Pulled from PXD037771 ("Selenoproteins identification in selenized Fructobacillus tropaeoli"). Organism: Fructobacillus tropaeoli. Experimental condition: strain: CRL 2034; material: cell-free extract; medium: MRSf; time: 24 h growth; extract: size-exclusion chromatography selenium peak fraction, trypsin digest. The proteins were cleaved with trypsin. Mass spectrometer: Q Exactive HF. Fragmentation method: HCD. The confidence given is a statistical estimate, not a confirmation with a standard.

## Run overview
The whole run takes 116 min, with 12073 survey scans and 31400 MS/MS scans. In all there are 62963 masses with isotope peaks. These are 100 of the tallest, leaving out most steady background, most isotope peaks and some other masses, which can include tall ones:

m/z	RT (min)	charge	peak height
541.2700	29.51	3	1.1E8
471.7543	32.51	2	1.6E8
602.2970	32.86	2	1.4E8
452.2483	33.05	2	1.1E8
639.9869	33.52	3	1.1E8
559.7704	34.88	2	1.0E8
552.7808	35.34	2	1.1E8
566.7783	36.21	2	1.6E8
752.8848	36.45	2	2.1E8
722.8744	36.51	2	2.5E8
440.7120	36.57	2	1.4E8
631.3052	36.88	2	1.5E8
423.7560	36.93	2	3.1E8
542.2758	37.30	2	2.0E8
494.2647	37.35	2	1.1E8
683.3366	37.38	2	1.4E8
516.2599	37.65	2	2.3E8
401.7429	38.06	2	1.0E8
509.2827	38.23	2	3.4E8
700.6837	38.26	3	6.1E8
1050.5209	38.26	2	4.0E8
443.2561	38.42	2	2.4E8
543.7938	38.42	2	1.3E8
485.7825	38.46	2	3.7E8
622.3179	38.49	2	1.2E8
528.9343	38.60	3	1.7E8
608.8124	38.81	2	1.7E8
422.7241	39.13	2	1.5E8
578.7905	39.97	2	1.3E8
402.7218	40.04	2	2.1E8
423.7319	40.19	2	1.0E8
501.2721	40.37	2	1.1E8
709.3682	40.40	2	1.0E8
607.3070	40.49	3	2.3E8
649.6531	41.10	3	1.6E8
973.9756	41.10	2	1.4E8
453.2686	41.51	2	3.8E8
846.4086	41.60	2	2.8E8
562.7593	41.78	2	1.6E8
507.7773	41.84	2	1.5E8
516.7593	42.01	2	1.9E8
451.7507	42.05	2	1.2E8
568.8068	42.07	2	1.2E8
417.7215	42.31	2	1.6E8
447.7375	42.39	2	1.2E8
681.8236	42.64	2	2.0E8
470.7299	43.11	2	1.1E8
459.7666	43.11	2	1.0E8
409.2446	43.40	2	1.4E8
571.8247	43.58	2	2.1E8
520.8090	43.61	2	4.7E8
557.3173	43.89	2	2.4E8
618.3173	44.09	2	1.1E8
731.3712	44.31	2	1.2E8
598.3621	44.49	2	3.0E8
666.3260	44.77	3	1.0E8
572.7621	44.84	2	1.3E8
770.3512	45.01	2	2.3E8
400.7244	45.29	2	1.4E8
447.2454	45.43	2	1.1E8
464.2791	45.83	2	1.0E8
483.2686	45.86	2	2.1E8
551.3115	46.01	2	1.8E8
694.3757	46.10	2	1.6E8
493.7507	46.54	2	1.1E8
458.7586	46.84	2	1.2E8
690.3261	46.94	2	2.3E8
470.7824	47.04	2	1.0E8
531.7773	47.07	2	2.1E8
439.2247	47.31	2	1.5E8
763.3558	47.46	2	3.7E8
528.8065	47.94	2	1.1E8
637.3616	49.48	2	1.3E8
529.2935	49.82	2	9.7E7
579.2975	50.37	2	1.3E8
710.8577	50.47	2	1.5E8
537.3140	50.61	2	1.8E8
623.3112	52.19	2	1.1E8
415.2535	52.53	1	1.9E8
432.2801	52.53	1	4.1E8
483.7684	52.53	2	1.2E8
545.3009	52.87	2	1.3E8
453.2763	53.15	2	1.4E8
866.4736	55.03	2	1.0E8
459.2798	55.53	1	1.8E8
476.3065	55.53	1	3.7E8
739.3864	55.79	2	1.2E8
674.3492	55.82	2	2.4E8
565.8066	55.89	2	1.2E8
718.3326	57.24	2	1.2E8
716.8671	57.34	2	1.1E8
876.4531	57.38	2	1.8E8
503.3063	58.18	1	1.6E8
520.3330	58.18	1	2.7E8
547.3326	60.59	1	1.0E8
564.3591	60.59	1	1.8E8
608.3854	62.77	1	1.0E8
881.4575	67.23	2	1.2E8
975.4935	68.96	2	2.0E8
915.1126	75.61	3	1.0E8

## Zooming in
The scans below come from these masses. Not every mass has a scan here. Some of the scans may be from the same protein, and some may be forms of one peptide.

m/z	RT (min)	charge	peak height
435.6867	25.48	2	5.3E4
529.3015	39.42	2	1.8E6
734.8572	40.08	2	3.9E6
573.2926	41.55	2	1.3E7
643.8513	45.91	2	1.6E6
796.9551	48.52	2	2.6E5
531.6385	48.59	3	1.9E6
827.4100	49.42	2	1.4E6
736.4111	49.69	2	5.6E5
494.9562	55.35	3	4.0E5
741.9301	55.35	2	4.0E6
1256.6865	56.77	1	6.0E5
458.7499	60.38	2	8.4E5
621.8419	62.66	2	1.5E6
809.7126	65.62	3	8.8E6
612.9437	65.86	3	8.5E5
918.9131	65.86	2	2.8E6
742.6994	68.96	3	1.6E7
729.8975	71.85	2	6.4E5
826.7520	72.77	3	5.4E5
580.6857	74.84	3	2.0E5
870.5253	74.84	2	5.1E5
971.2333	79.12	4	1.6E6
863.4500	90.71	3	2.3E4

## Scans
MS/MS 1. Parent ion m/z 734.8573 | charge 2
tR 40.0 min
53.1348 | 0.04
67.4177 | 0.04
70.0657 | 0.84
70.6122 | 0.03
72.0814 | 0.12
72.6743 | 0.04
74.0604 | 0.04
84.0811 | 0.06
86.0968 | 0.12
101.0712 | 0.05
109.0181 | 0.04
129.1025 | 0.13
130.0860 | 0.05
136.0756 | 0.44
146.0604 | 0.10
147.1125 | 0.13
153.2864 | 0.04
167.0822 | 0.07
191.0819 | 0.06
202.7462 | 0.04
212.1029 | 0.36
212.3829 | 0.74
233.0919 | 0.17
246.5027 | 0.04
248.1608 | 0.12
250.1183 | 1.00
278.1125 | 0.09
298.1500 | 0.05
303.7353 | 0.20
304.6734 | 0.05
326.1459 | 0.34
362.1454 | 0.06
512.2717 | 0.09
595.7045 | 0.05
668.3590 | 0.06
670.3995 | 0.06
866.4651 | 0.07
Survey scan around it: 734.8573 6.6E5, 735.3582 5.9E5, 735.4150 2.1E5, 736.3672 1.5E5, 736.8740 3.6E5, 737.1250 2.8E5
Assignment: NYPNNPTGVTYTK
Conf.: good
From: Aminotransferase (R53137_KAKDMLNK_00132, A0ABN9YIY2)
What each peak is: 70.07: imm P; 72.08: imm V; 74.06: imm T; 84.08: imm K-17; 129.10: y1-18; 130.09: y1-17; 136.08: imm Y; 147.11: y1; 212.10: PN internal; 248.16: y2; 250.12: a2; 278.11: b2; 326.15: PNN internal; 512.27: y4; 668.36: y6; 866.47: y8

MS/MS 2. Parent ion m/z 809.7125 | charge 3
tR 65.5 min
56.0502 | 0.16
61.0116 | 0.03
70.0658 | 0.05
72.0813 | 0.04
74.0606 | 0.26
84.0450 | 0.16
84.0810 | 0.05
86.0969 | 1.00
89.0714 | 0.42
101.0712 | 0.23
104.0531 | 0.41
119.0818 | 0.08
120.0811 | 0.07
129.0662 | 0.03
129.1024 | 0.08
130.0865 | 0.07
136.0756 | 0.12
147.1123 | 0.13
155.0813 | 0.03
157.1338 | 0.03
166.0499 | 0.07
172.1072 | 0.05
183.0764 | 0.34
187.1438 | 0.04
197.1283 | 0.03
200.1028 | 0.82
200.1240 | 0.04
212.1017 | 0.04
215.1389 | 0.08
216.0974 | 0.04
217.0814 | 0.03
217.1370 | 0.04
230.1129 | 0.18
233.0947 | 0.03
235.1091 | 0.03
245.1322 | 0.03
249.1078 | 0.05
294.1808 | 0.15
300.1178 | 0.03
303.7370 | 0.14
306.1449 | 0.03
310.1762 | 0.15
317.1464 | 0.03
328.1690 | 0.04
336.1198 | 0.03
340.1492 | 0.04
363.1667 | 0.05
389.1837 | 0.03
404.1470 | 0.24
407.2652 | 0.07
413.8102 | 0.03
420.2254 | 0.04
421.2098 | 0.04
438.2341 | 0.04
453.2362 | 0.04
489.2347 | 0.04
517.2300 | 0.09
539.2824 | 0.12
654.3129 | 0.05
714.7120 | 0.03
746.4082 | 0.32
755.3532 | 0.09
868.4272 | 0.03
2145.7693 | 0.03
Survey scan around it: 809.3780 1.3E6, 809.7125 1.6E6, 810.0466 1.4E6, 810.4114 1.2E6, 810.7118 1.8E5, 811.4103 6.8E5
Assignment: unknown

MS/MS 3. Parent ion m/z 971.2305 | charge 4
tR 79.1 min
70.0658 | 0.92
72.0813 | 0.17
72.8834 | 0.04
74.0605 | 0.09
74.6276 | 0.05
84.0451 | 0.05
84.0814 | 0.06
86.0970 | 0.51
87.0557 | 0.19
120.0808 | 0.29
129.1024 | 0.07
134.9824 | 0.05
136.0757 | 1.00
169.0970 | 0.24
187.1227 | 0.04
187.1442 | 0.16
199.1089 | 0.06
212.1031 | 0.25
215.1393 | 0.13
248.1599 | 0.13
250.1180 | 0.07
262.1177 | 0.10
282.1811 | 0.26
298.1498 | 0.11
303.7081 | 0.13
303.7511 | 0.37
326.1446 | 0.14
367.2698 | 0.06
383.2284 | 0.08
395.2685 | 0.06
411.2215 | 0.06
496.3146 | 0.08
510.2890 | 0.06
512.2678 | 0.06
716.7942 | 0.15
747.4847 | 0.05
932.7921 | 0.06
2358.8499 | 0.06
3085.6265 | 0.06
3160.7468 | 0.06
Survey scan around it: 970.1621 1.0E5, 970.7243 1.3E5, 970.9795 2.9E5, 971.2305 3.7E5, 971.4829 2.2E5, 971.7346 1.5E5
Assignment: LTPALIDETMAETTEDVHAILFNYPNNPTGVTYTK picked at isotope +2
Conf.: tentative
Alternative assignments: LTPALIDETMAETTEDVHAILFN[+0.9840]YPNNPTGVTYTK picked at isotope +1 - speculative; LTPALIDETMAETTEDVHAILFNYPN[+0.9840]NPTGVTYTK picked at isotope +1 - speculative
From: Aminotransferase (R53137_KAKDMLNK_00132, A0ABN9YIY2), if the peptide is right
What each peak is for the first candidate: 70.07: imm P; 72.08: imm V; 74.06: y1^2; 84.05: imm E-18; 84.08: imm K-17; 86.10: imm L/I; 87.06: imm N; 120.08: imm F; 129.10: y1-18; 136.08: imm Y; 169.10: PA internal; 187.14: a2; 199.11: TP internal; 212.10: PN internal; 215.14: b2; 248.16: y2; 262.12: FN internal; 282.18: PAL internal; 326.14: PNN internal; 383.23: b4; 411.22: y3; 496.31: b5; 510.29: PALID internal; 512.27: y4

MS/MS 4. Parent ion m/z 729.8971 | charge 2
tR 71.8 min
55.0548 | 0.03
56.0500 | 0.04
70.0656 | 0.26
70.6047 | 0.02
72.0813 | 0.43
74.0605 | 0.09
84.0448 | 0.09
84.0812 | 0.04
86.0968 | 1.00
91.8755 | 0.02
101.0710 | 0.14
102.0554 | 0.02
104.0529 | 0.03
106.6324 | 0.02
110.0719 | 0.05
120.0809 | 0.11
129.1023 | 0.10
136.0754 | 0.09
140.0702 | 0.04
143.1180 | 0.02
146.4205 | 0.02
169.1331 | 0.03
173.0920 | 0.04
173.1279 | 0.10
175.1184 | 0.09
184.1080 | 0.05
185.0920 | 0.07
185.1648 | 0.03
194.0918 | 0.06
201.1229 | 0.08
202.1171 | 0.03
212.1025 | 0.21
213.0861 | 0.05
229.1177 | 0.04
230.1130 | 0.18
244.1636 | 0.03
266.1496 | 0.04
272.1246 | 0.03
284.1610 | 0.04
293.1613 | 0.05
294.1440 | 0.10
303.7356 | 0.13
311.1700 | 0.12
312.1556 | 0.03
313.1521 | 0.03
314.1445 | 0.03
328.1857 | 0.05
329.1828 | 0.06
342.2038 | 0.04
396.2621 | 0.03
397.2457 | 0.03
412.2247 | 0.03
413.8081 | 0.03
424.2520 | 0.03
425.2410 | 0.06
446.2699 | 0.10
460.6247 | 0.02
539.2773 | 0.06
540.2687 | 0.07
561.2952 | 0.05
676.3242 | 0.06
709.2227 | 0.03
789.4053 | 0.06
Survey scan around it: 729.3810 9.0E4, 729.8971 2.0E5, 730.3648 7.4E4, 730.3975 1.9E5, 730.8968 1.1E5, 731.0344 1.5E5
Assignment: QTVLDILDDVTAR
Conf.: firm
From: Pseudouridine synthase (R53137_KAKDMLNK_00089, A0ABM9MLS3)
What each peak is: 72.08: imm V; 74.06: imm T; 84.04: imm Q-17; 86.10: imm L/I; 101.07: a1; 173.09: TA internal; 173.13: TV-28 internal; 175.12: y1; 201.12: TV internal; 202.12: a2; 212.10: b2-18; 213.09: b2-17; 229.12: LD internal; 230.11: b2; 311.17: b3-18; 312.16: b3-17; 328.19: VLD internal; 329.18: b3; 342.20: LDI internal; 424.25: b4-18; 425.24: b4-17; 446.27: y4; 539.28: b5-18; 540.27: b5-17; 561.30: y5; 676.32: y6; 789.41: y7

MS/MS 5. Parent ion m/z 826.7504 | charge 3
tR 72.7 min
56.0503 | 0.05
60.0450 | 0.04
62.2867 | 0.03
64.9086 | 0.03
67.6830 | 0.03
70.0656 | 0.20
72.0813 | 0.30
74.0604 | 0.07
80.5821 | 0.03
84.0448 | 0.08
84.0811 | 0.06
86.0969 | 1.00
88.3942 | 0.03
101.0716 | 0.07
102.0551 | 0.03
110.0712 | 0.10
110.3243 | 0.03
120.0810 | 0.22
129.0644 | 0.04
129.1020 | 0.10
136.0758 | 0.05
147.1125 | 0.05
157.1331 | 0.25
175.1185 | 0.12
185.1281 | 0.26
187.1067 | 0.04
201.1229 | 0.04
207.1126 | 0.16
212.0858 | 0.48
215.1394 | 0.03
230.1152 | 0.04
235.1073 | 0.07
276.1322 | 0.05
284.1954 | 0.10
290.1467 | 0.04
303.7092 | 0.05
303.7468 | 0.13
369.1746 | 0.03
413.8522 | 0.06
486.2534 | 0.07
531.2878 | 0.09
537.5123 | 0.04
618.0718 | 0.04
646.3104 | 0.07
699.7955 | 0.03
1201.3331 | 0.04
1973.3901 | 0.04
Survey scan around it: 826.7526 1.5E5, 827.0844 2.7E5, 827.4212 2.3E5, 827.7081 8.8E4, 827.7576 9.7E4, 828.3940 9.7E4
Assignment: AIVSDLTDFQTDLAGATIDQIDR
Conf.: good
From: Formamidopyrimidine-DNA glycosylase (mutM, A0A3F3H2L2)
What each peak is: 60.05: imm S; 72.08: imm V; 74.06: imm T; 84.04: imm Q-17; 86.10: imm L/I; 101.07: imm Q; 120.08: imm F; 129.06: AG internal; 157.13: a2; 175.12: y1; 185.13: b2; 187.11: VS internal; 215.14: LT internal; 230.12: QT internal; 276.13: FQ internal; 284.20: b3; 290.15: y2; 486.25: b5; 531.29: y4; 646.31: y5

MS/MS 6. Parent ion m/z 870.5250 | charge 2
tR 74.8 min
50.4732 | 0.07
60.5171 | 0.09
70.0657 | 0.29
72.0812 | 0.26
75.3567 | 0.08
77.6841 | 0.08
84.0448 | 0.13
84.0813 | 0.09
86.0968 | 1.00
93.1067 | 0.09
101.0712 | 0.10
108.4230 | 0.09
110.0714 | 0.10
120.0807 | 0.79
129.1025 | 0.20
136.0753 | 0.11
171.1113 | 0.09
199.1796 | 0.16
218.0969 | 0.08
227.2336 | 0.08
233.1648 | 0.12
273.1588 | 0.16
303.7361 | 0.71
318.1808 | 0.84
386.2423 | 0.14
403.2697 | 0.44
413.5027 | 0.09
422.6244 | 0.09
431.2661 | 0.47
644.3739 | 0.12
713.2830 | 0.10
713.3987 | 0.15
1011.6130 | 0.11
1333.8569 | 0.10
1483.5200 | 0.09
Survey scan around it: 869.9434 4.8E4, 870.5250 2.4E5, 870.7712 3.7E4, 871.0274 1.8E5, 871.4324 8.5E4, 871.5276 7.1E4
Assignment: LGFILGPTALIQQIQK
Conf.: good
From: Aminotransferase (R53137_KAKDMLNK_00132, A0ABN9YIY2)
What each peak is: 70.07: imm P; 84.04: imm Q-17; 84.08: imm K-17; 86.10: imm L/I; 101.07: imm Q; 120.08: imm F; 129.10: y1-18; 171.11: b2; 318.18: b3; 403.27: a4; 431.27: b4; 644.37: y5

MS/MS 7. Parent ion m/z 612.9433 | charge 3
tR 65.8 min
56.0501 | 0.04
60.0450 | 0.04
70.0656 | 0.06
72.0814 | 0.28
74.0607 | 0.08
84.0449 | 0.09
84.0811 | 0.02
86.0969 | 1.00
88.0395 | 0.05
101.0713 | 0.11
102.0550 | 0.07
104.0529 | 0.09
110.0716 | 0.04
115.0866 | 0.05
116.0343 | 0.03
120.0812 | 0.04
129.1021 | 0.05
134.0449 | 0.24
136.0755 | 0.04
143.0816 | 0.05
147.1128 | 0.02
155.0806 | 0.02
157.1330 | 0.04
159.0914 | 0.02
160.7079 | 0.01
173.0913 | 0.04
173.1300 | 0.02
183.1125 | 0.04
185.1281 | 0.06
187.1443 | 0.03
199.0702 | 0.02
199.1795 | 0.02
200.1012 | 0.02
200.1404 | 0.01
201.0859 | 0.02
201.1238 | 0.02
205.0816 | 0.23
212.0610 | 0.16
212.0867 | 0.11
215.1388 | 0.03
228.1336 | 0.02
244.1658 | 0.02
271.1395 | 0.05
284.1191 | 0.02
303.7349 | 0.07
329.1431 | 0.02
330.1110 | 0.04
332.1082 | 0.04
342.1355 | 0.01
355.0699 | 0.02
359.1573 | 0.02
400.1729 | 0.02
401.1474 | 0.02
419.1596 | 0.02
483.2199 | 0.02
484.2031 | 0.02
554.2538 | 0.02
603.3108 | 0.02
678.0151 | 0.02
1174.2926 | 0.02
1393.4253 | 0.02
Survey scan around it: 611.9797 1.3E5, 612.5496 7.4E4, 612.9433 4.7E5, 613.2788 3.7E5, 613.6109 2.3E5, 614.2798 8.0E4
Assignment: AAQETAEALSEDMTALAD
Conf.: tentative
From: Aminotransferase (R53137_KAKDMLNK_00132, A0ABN9YIY2), if the peptide is right
What each peak is: 60.05: imm S; 74.06: imm T; 84.04: imm E-18; 86.10: imm L/I; 88.04: imm D; 101.07: imm Q; 102.06: imm E; 104.05: imm M; 115.09: a2; 116.03: y1-18; 134.04: y1; 143.08: b2; 155.08: TA-18 internal; 157.13: AL-28 internal; 173.09: TA internal; 173.13: LS-28 internal; 183.11: LS-18 internal; 185.13: AL internal; 200.10: AQ internal; 201.09: AE internal; 201.12: LS internal; 205.08: y2; 271.14: b3; 329.14: AQE internal; 332.11: SED internal; 359.16: QET internal; 419.16: DMTA internal; 483.22: b5-18; 484.20: b5-17; 554.25: b6-18

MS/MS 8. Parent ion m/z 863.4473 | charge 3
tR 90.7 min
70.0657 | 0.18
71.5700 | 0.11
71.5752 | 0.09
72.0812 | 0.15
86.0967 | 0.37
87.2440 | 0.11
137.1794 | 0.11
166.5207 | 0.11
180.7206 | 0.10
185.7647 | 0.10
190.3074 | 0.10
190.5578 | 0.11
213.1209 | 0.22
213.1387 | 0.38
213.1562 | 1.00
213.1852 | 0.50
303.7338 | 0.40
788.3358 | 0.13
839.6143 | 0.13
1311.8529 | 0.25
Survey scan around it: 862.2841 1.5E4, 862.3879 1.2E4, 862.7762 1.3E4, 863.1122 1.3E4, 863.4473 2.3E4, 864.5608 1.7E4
Assignment: none found

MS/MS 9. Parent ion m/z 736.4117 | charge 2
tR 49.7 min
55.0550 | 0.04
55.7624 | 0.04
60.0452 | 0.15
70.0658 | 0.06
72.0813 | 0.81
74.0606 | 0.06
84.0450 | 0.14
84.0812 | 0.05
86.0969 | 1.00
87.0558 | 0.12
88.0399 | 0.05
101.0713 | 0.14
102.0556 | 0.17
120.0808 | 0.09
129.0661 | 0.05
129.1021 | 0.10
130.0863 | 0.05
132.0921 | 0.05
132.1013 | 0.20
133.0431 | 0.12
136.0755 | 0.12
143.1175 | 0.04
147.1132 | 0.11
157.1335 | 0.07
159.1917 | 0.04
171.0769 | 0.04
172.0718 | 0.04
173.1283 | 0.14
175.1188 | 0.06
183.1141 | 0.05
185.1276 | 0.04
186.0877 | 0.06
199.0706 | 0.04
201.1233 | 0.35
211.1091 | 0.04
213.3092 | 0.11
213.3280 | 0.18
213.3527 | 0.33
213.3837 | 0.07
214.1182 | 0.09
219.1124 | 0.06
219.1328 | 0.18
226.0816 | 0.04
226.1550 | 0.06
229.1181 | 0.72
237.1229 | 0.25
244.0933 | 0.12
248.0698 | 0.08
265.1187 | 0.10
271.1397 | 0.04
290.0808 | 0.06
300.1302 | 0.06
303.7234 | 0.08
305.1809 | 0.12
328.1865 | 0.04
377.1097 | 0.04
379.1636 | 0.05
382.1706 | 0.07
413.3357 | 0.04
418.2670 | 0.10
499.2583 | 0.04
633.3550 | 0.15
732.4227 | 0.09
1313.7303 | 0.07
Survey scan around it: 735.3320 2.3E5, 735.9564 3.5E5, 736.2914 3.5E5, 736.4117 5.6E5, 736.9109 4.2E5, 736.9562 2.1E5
Assignment: VEVNGQIVSQLGTK
Conf.: firm
From: Pseudouridine synthase (R53137_KAKDMLNK_00089, A0ABM9MLS3)
What each peak is: 60.05: imm S; 72.08: imm V; 74.06: imm T; 84.05: imm E-18; 84.08: imm K-17; 86.10: imm L/I; 87.06: imm N; 101.07: imm Q; 102.06: imm E; 129.10: y1-18; 130.09: y1-17; 147.11: y1; 172.07: NG internal; 186.09: GQ internal; 201.12: a2; 211.11: b2-18; 214.12: VN internal; 229.12: b2; 271.14: VNG internal; 300.13: NGQ internal; 305.18: y3; 328.19: b3; 418.27: y4; 499.26: b5; 633.36: y6; 732.42: y7

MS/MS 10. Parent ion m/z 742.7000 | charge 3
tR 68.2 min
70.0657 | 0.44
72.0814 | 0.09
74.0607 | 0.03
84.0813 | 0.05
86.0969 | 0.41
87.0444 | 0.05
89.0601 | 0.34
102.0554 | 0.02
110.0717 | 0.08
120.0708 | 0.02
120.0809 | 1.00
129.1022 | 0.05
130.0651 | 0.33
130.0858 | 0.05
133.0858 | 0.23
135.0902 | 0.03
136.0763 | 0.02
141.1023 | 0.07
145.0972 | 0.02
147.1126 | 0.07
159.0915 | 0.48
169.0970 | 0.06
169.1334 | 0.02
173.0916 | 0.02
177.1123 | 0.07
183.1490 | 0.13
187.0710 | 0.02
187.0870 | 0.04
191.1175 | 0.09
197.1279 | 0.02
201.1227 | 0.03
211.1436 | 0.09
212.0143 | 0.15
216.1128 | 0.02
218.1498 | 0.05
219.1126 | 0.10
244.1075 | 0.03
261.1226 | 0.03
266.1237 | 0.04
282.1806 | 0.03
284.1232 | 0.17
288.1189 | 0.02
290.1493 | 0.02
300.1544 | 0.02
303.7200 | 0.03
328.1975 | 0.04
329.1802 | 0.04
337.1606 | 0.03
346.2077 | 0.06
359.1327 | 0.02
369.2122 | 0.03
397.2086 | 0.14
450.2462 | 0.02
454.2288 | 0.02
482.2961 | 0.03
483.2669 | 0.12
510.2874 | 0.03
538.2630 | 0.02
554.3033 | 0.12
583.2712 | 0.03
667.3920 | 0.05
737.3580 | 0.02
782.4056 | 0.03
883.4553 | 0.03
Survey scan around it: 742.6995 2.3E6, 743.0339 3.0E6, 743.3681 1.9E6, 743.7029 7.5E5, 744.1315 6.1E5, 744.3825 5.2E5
Assignment: LPADLGEDGWAFATDLAHQAK
Conf.: firm
From: Aminotransferase (R53137_KAKDMLNK_00132, A0ABN9YIY2)
What each peak is: 70.07: imm P; 74.06: y1^2; 84.08: imm K-17; 86.10: imm L/I; 102.06: imm E; 110.07: imm H; 120.08: imm F; 129.10: y1-18; 130.09: y1-17; 141.10: PA-28 internal; 145.10: AT-28 internal; 147.11: y1; 159.09: imm W; 169.10: PA internal; 173.09: AT internal; 183.15: a2; 187.07: AD internal; 191.12: AF-28 internal; 201.12: y2-17; 211.14: b2; 216.11: GW-28 internal; 218.15: y2; 219.11: AF internal; 244.11: GW internal; 266.12: HQ internal; 282.18: b3; 284.12: PAD internal; 288.12: ATD internal; 290.15: AFA internal; 300.15: ADL internal; 328.20: y3-18; 329.18: y3-17; 337.16: AHQ internal; 346.21: y3; 359.13: DGW internal; 369.21: a4; 397.21: b4; 450.25: LAHQ internal; 454.23: PADLG internal; 482.30: a5; 483.27: y4; 510.29: b5; 554.30: y5; 583.27: PADLGE internal; 667.39: y6; 782.41: y7; 883.46: y8

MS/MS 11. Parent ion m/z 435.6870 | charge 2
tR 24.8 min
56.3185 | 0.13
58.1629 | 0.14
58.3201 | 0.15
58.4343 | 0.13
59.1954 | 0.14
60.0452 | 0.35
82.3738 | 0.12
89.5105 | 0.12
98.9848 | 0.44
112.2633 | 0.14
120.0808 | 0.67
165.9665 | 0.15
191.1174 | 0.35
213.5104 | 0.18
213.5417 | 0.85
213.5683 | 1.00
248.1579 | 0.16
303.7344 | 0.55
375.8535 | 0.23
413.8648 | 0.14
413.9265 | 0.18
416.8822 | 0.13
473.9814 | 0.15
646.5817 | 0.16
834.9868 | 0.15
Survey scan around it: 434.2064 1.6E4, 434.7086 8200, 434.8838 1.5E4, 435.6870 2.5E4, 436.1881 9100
Assignment: unidentified

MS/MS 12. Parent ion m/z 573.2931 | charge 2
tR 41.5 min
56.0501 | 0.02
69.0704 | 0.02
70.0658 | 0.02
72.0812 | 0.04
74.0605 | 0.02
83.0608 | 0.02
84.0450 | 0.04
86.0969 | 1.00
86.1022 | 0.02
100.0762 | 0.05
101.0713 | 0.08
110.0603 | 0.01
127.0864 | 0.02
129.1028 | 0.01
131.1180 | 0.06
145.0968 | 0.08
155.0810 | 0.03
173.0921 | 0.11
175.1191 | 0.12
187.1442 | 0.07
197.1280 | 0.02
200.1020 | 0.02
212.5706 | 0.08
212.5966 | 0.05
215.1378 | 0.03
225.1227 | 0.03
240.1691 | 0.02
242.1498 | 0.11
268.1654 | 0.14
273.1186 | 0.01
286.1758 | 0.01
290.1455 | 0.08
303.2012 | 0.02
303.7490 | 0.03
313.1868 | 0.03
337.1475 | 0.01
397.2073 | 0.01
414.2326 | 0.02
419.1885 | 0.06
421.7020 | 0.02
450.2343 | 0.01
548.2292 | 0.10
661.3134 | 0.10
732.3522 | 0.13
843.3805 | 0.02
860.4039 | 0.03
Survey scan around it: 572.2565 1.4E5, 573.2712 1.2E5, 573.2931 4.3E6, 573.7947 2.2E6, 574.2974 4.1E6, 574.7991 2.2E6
Assignment: ATIQAIEEDR
Conf.: firm
From: Aminotransferase (R53137_KAKDMLNK_00132, A0ABN9YIY2)
What each peak is: 74.06: imm T; 84.05: imm E-18; 86.10: imm L/I; 101.07: imm Q; 145.10: a2; 155.08: b2-18; 173.09: b2; 175.12: y1; 187.14: TI-28 internal; 197.13: TI-18 internal; 200.10: QA internal; 215.14: TI internal; 242.15: IQ internal; 268.17: b3-18; 273.12: y2-17; 286.18: b3; 290.15: y2; 313.19: IQA internal; 397.21: b4-17; 414.23: b4; 419.19: y3; 421.70: y7-18^2; 548.23: y4; 661.31: y5; 732.35: y6; 843.38: y7-17; 860.40: y7

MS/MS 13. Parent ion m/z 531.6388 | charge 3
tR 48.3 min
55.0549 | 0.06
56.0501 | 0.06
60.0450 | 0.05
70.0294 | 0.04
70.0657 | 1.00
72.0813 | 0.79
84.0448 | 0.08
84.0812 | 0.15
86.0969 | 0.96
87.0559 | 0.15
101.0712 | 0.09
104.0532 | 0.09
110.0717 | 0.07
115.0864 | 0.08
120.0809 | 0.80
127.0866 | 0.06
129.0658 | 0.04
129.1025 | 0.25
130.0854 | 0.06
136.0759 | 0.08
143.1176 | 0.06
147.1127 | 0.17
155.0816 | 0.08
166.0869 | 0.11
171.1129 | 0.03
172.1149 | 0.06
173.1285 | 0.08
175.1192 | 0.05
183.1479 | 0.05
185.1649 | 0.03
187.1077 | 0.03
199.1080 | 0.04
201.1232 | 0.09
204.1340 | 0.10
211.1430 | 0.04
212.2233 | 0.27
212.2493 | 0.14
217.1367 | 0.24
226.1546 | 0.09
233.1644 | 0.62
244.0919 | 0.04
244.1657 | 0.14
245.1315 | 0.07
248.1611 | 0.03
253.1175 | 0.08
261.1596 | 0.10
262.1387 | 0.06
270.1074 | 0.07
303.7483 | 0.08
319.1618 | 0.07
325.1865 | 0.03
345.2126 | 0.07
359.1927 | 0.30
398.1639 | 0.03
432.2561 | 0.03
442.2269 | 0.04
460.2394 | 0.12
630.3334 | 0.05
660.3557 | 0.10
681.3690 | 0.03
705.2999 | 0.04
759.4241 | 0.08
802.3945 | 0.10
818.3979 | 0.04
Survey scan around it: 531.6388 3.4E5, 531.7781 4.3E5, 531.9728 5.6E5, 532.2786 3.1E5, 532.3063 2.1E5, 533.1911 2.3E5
Assignment: PKPLNNAVVSLTPDK
Conf.: firm
From: Aminotransferase (R53137_KAKDMLNK_00132, A0ABN9YIY2)
What each peak is: 60.05: imm S; 70.07: imm P; 72.08: imm V; 84.08: imm K-17; 86.10: imm L/I; 87.06: imm N; 129.10: y1-18; 130.09: y1-17; 143.12: AV-28 internal; 147.11: y1; 171.11: AV internal; 173.13: SL-28 internal; 183.15: PL-28 internal; 187.11: VS internal; 199.11: TP internal; 201.12: SL internal; 211.14: PL internal; 226.15: b2; 262.14: y2; 325.19: PLN internal; 359.19: y3; 442.23: y4-18; 460.24: y4; 660.36: y6; 759.42: y7

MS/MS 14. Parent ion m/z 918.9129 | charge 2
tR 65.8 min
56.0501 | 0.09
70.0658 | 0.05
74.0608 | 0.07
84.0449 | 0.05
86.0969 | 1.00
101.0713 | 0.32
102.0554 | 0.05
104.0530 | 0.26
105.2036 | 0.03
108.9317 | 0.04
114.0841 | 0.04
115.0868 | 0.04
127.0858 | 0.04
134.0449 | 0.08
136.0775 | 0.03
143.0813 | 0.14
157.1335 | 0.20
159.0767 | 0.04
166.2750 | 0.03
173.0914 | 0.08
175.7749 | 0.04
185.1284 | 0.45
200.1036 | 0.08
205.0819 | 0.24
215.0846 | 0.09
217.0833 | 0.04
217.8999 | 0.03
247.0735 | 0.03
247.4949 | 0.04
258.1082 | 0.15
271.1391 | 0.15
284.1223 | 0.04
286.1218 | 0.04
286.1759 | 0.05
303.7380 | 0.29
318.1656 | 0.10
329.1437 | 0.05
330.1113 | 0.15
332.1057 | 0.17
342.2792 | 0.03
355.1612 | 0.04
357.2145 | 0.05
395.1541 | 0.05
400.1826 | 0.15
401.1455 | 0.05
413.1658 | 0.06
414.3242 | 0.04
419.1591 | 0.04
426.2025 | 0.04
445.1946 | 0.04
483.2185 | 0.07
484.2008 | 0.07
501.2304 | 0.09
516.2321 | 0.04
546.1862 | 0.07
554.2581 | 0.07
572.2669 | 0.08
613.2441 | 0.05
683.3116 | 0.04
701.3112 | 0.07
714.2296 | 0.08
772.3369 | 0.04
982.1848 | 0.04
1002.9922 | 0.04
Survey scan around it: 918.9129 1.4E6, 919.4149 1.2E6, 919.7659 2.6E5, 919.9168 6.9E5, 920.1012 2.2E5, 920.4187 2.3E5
Assignment: AAQETAEALSEDMTALAD
Conf.: firm
From: Aminotransferase (R53137_KAKDMLNK_00132, A0ABN9YIY2)
What each peak is: 74.06: imm T; 84.04: imm E-18; 86.10: imm L/I; 101.07: imm Q; 102.06: imm E; 104.05: imm M; 115.09: a2; 134.04: y1; 143.08: b2; 157.13: AL-28 internal; 173.09: TA internal; 185.13: AL internal; 200.10: AQ internal; 205.08: y2; 217.08: SE internal; 247.07: DM internal; 258.11: QE internal; 271.14: b3; 286.18: TAL internal; 318.17: y3; 329.14: AQE internal; 357.21: TALA internal; 400.18: b4; 419.16: DMTA internal; 445.19: LSED internal; 483.22: b5-18; 484.20: b5-17; 501.23: b5; 554.26: b6-18; 572.27: b6; 701.31: b7

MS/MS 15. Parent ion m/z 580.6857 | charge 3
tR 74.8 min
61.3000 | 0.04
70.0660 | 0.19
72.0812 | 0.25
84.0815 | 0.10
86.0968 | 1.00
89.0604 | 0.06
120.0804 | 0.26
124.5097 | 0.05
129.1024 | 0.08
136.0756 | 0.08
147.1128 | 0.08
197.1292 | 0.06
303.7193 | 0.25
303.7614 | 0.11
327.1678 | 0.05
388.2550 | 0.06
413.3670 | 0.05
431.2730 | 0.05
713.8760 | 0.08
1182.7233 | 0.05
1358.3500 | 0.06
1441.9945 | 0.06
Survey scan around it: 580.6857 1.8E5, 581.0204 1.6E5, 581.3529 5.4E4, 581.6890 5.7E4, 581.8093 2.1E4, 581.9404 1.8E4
Assignment: LGFILGPTALIQQIQK
Conf.: tentative
From: Aminotransferase (R53137_KAKDMLNK_00132, A0ABN9YIY2), if the peptide is right
What each peak is: 70.07: imm P; 84.08: imm K-17; 86.10: imm L/I; 120.08: imm F; 129.10: y1-18; 147.11: y1; 327.17: GPTA internal; 388.26: y3; 431.27: b4

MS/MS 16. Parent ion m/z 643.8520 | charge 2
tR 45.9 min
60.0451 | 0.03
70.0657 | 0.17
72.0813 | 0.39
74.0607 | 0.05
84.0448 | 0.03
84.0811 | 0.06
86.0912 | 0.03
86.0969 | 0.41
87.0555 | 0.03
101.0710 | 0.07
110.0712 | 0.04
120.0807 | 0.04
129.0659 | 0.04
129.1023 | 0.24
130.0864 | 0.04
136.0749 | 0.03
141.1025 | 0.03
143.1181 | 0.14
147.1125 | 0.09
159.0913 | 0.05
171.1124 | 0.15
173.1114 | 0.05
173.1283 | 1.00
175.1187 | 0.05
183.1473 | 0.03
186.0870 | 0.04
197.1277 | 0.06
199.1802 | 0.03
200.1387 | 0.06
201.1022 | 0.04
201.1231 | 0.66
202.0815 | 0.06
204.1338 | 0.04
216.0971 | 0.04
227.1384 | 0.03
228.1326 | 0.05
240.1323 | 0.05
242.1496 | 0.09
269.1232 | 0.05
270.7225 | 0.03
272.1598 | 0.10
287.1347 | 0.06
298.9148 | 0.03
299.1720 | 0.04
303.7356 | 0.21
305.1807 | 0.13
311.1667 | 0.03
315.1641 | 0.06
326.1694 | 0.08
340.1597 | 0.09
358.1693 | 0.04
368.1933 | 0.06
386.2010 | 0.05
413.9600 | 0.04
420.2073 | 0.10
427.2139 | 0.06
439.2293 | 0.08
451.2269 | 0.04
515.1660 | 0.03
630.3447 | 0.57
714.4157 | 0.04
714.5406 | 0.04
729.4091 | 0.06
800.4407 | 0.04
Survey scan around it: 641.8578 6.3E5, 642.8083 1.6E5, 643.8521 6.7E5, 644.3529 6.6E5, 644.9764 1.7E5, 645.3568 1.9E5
Assignment: SLAGGTAVPIDTGK
Conf.: firm
From: Aminotransferase (R53137_KAKDMLNK_00132, A0ABN9YIY2)
What each peak is: 60.05: a1; 70.07: imm P; 72.08: imm V; 74.06: imm T; 84.08: imm K-17; 86.10: imm L/I; 101.07: AG-28 internal; 129.07: AG internal; 129.10: y1-18; 130.09: y1-17; 143.12: AV-28 internal; 147.11: y1; 171.11: AV internal; 173.13: a2; 186.09: AGG internal; 197.13: VP internal; 201.12: b2; 204.13: y2; 216.10: GGT internal; 242.15: LAG internal; 272.16: b3; 287.13: AGGT internal; 299.17: LAGG internal; 305.18: y3; 311.17: b4-18; 326.17: PID internal; 368.19: b5-18; 386.20: b5; 420.21: y4; 427.21: PIDT internal; 630.34: y6; 729.41: y7

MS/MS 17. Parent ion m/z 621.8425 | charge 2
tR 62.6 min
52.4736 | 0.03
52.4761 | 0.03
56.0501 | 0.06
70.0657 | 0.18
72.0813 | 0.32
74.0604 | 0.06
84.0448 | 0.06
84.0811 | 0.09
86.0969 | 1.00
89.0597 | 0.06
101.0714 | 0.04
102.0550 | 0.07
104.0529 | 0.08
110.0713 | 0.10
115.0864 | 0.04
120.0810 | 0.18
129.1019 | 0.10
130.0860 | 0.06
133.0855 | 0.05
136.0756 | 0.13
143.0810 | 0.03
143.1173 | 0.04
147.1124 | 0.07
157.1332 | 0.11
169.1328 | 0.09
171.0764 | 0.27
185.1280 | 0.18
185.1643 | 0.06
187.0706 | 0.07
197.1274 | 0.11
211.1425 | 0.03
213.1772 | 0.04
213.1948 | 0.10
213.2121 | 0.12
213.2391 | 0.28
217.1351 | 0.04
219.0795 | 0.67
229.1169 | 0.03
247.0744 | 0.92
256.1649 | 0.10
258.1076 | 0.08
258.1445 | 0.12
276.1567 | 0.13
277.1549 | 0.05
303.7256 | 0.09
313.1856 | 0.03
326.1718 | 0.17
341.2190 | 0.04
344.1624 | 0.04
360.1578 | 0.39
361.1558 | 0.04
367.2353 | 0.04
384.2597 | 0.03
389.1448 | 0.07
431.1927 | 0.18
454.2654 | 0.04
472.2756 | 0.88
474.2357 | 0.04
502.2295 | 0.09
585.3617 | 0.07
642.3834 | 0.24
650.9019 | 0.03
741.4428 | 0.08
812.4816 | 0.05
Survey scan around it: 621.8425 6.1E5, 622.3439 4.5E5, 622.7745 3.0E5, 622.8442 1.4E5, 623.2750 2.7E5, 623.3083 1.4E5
Assignment: DMLAAVGLPVEK
Conf.: firm
From: Pseudouridine synthase (R53137_KAKDMLNK_00089, A0ABM9MLS3)
What each peak is: 70.07: imm P; 72.08: imm V; 84.04: imm E-18; 84.08: imm K-17; 86.10: imm L/I; 102.06: imm E; 104.05: imm M; 115.09: AA-28 internal; 129.10: y1-18; 130.09: y1-17; 143.08: AA internal; 147.11: y1; 157.13: LA-28 internal; 169.13: PV-28 internal; 185.13: LA internal; 197.13: PV internal; 211.14: LP internal; 219.08: a2; 229.12: VE internal; 247.07: b2; 256.16: LAA internal; 258.14: y2-18; 276.16: y2; 313.19: y6-17^2; 326.17: PVE internal; 341.22: AVGL internal; 360.16: b3; 367.24: VGLP internal; 431.19: b4; 454.27: y4-18; 472.28: y4; 474.24: a5; 502.23: b5; 585.36: y5; 642.38: y6; 741.44: y7; 812.48: y8

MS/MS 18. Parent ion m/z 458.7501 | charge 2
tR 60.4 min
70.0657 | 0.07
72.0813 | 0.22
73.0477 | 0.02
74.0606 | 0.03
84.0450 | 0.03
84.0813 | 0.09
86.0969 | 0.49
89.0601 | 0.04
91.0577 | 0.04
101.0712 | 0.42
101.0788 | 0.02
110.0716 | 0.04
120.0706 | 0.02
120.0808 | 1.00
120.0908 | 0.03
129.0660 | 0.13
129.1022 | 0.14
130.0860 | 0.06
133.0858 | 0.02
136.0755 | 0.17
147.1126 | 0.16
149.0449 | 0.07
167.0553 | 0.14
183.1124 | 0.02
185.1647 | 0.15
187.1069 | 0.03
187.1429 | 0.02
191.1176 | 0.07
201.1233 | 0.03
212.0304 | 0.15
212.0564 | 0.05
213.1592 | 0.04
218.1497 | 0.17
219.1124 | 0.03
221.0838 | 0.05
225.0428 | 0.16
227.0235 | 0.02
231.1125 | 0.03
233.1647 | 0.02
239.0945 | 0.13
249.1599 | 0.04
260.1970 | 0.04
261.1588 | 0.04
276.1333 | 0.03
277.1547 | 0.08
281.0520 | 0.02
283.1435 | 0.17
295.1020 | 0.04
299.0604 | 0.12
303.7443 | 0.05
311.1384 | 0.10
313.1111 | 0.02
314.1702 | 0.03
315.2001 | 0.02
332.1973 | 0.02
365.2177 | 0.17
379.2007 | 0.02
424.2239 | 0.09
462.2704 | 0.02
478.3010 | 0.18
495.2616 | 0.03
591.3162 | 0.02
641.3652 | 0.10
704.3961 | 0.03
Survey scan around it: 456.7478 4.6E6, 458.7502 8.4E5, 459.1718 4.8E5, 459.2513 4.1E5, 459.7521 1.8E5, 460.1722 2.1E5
Assignment: GAFYLFAK
Conf.: tentative
Alternative assignments: GAFYIFAK - speculative
From: Aminotransferase (R53137_KAKDMLNK_00132, A0ABN9YIY2)
What each peak is for the first candidate: 84.08: imm K-17; 86.10: imm L/I; 101.07: a2; 120.08: imm F; 129.07: b2; 129.10: y1-18; 130.09: y1-17; 136.08: imm Y; 147.11: y1; 191.12: AF-28 internal; 201.12: y2-17; 218.15: y2; 219.11: AF internal; 233.16: LF-28 internal; 249.16: YL-28 internal; 261.16: LF internal; 276.13: b3; 277.15: YL internal; 283.14: FY-28 internal; 311.14: FY internal; 332.20: LFA internal; 365.22: y3; 424.22: FYL internal; 478.30: y4; 495.26: AFYL internal; 641.37: y5

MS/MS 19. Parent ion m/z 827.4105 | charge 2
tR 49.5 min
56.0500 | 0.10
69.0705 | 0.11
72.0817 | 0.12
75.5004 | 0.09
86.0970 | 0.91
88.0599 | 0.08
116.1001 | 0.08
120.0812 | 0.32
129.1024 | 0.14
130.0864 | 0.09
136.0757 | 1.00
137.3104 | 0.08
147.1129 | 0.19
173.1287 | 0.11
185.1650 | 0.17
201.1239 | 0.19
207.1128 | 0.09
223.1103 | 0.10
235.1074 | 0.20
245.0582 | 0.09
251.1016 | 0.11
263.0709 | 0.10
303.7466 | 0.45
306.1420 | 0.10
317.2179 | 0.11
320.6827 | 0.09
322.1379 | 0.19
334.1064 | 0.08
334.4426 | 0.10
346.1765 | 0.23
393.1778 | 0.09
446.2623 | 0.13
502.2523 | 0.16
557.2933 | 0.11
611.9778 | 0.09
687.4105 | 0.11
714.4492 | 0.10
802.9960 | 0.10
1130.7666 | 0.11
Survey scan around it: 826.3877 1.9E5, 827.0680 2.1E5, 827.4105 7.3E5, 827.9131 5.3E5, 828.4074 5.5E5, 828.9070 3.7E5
Assignment: ISYAADM[+15.9949]AQLQEGLK
Conf.: good
From: Aminotransferase (R53137_KAKDMLNK_00132, A0ABN9YIY2)
What each peak is: 86.10: imm L/I; 129.10: y1-18; 130.09: y1-17; 136.08: imm Y; 147.11: y1; 173.13: a2; 201.12: b2; 207.11: YA-28 internal; 223.11: SY-28 internal; 235.11: YA internal; 251.10: SY internal; 263.07: DM[+15.9949] internal; 317.22: y3; 322.14: SYA internal; 334.11: ADM[+15.9949] internal; 346.18: b3-18; 393.18: SYAA internal; 446.26: y4; 557.29: y5-17; 687.41: y6

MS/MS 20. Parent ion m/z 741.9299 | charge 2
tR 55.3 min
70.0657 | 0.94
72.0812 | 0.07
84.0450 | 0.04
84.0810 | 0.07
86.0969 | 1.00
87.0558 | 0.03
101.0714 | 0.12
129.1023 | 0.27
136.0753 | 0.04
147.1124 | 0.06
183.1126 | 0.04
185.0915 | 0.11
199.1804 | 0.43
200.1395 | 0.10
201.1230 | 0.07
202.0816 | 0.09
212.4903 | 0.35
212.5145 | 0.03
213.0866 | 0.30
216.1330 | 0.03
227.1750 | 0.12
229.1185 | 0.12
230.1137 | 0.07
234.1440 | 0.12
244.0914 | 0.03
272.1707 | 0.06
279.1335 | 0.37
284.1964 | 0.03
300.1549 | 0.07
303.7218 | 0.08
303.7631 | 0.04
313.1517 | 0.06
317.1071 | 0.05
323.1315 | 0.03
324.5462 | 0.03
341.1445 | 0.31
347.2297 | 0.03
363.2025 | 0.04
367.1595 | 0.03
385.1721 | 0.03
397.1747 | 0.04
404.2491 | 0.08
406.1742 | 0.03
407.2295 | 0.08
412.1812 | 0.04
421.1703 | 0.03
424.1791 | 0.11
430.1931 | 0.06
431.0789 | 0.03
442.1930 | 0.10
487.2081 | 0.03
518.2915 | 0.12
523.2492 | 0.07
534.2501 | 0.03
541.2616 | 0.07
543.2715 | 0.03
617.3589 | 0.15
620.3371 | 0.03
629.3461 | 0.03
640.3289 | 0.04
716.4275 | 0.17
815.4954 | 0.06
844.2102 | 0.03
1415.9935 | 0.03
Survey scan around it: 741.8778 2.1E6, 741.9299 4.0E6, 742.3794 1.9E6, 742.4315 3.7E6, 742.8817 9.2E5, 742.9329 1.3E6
Assignment: LLPDQTVVVNGLSK
Conf.: firm
From: Aminotransferase (R53137_KAKDMLNK_00132, A0ABN9YIY2)
What each peak is: 70.07: imm P; 72.08: imm V; 84.05: imm Q-17; 84.08: imm K-17; 86.10: imm L/I; 87.06: imm N; 101.07: imm Q; 129.10: y1-18; 147.11: y1; 183.11: TV-18 internal; 185.09: PD-28 internal; 199.18: a2; 201.12: TV internal; 213.09: PD internal; 216.13: y2-18; 227.18: b2; 230.11: QT internal; 234.14: y2; 244.09: DQ internal; 341.14: PDQ internal; 347.23: y3; 404.25: y4; 442.19: PDQT internal; 518.29: y5; 541.26: PDQTV internal; 617.36: y6; 640.33: PDQTVV internal; 716.43: y7; 815.50: y8

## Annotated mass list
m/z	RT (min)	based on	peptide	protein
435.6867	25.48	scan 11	unlabelled	-
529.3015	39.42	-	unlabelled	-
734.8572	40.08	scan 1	NYPNNPTGVTYTK	Aminotransferase (A0ABN9YIY2)
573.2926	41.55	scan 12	ATIQAIEEDR	Aminotransferase (A0ABN9YIY2)
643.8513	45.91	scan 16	SLAGGTAVPIDTGK	Aminotransferase (A0ABN9YIY2)
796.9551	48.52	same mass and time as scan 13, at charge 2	PKPLNNAVVSLTPDK	Aminotransferase (A0ABN9YIY2)
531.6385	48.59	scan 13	PKPLNNAVVSLTPDK	Aminotransferase (A0ABN9YIY2)
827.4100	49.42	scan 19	ISYAADM[+15.9949]AQLQEGLK	Aminotransferase (A0ABN9YIY2)
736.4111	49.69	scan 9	VEVNGQIVSQLGTK	Pseudouridine synthase (A0ABM9MLS3)
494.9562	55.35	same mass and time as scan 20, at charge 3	LLPDQTVVVNGLSK	Aminotransferase (A0ABN9YIY2)
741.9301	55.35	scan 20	LLPDQTVVVNGLSK	Aminotransferase (A0ABN9YIY2)
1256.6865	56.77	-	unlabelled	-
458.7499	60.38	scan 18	GAFYLFAK (I or L uncertain)	Aminotransferase (A0ABN9YIY2)
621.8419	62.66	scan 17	DMLAAVGLPVEK	Pseudouridine synthase (A0ABM9MLS3)
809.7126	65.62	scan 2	unlabelled	-
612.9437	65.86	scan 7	AAQETAEALSEDMTALAD (uncertain)	Aminotransferase (A0ABN9YIY2), if the peptide is right
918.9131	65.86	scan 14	AAQETAEALSEDMTALAD	Aminotransferase (A0ABN9YIY2)
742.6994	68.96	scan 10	LPADLGEDGWAFATDLAHQAK	Aminotransferase (A0ABN9YIY2)
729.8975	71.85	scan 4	QTVLDILDDVTAR	Pseudouridine synthase (A0ABM9MLS3)
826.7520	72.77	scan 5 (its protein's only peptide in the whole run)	AIVSDLTDFQTDLAGATIDQIDR	mutM (rests on one peptide)
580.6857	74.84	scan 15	LGFILGPTALIQQIQK (uncertain)	Aminotransferase (A0ABN9YIY2), if the peptide is right
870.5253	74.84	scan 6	LGFILGPTALIQQIQK	Aminotransferase (A0ABN9YIY2)
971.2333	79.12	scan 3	LTPALIDETMAETTEDVHAILFNYPNNPTGVTYTK picked at isotope +2 (only a guess)	Aminotransferase (A0ABN9YIY2), if the peptide is right
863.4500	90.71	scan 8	unlabelled	-

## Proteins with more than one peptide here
- Scans 1, 6, 10, 12, 13, 14, 16, 18, 19 and 20: 10 peptides of Aminotransferase (R53137_KAKDMLNK_00132, A0ABN9YIY2). These scans cover residues 2-16, 49-58, 131-144, 171-183, 221-234, 243-258, 316-344, 365-379 and 390-407 of its 407 residues. Scans 3, 7 and 15 may belong here too.
- Scans 4, 9 and 17: 3 peptides of Pseudouridine synthase (R53137_KAKDMLNK_00089, A0ABM9MLS3). These scans cover residues 32-45, 87-99 and 197-208 of its 249 residues.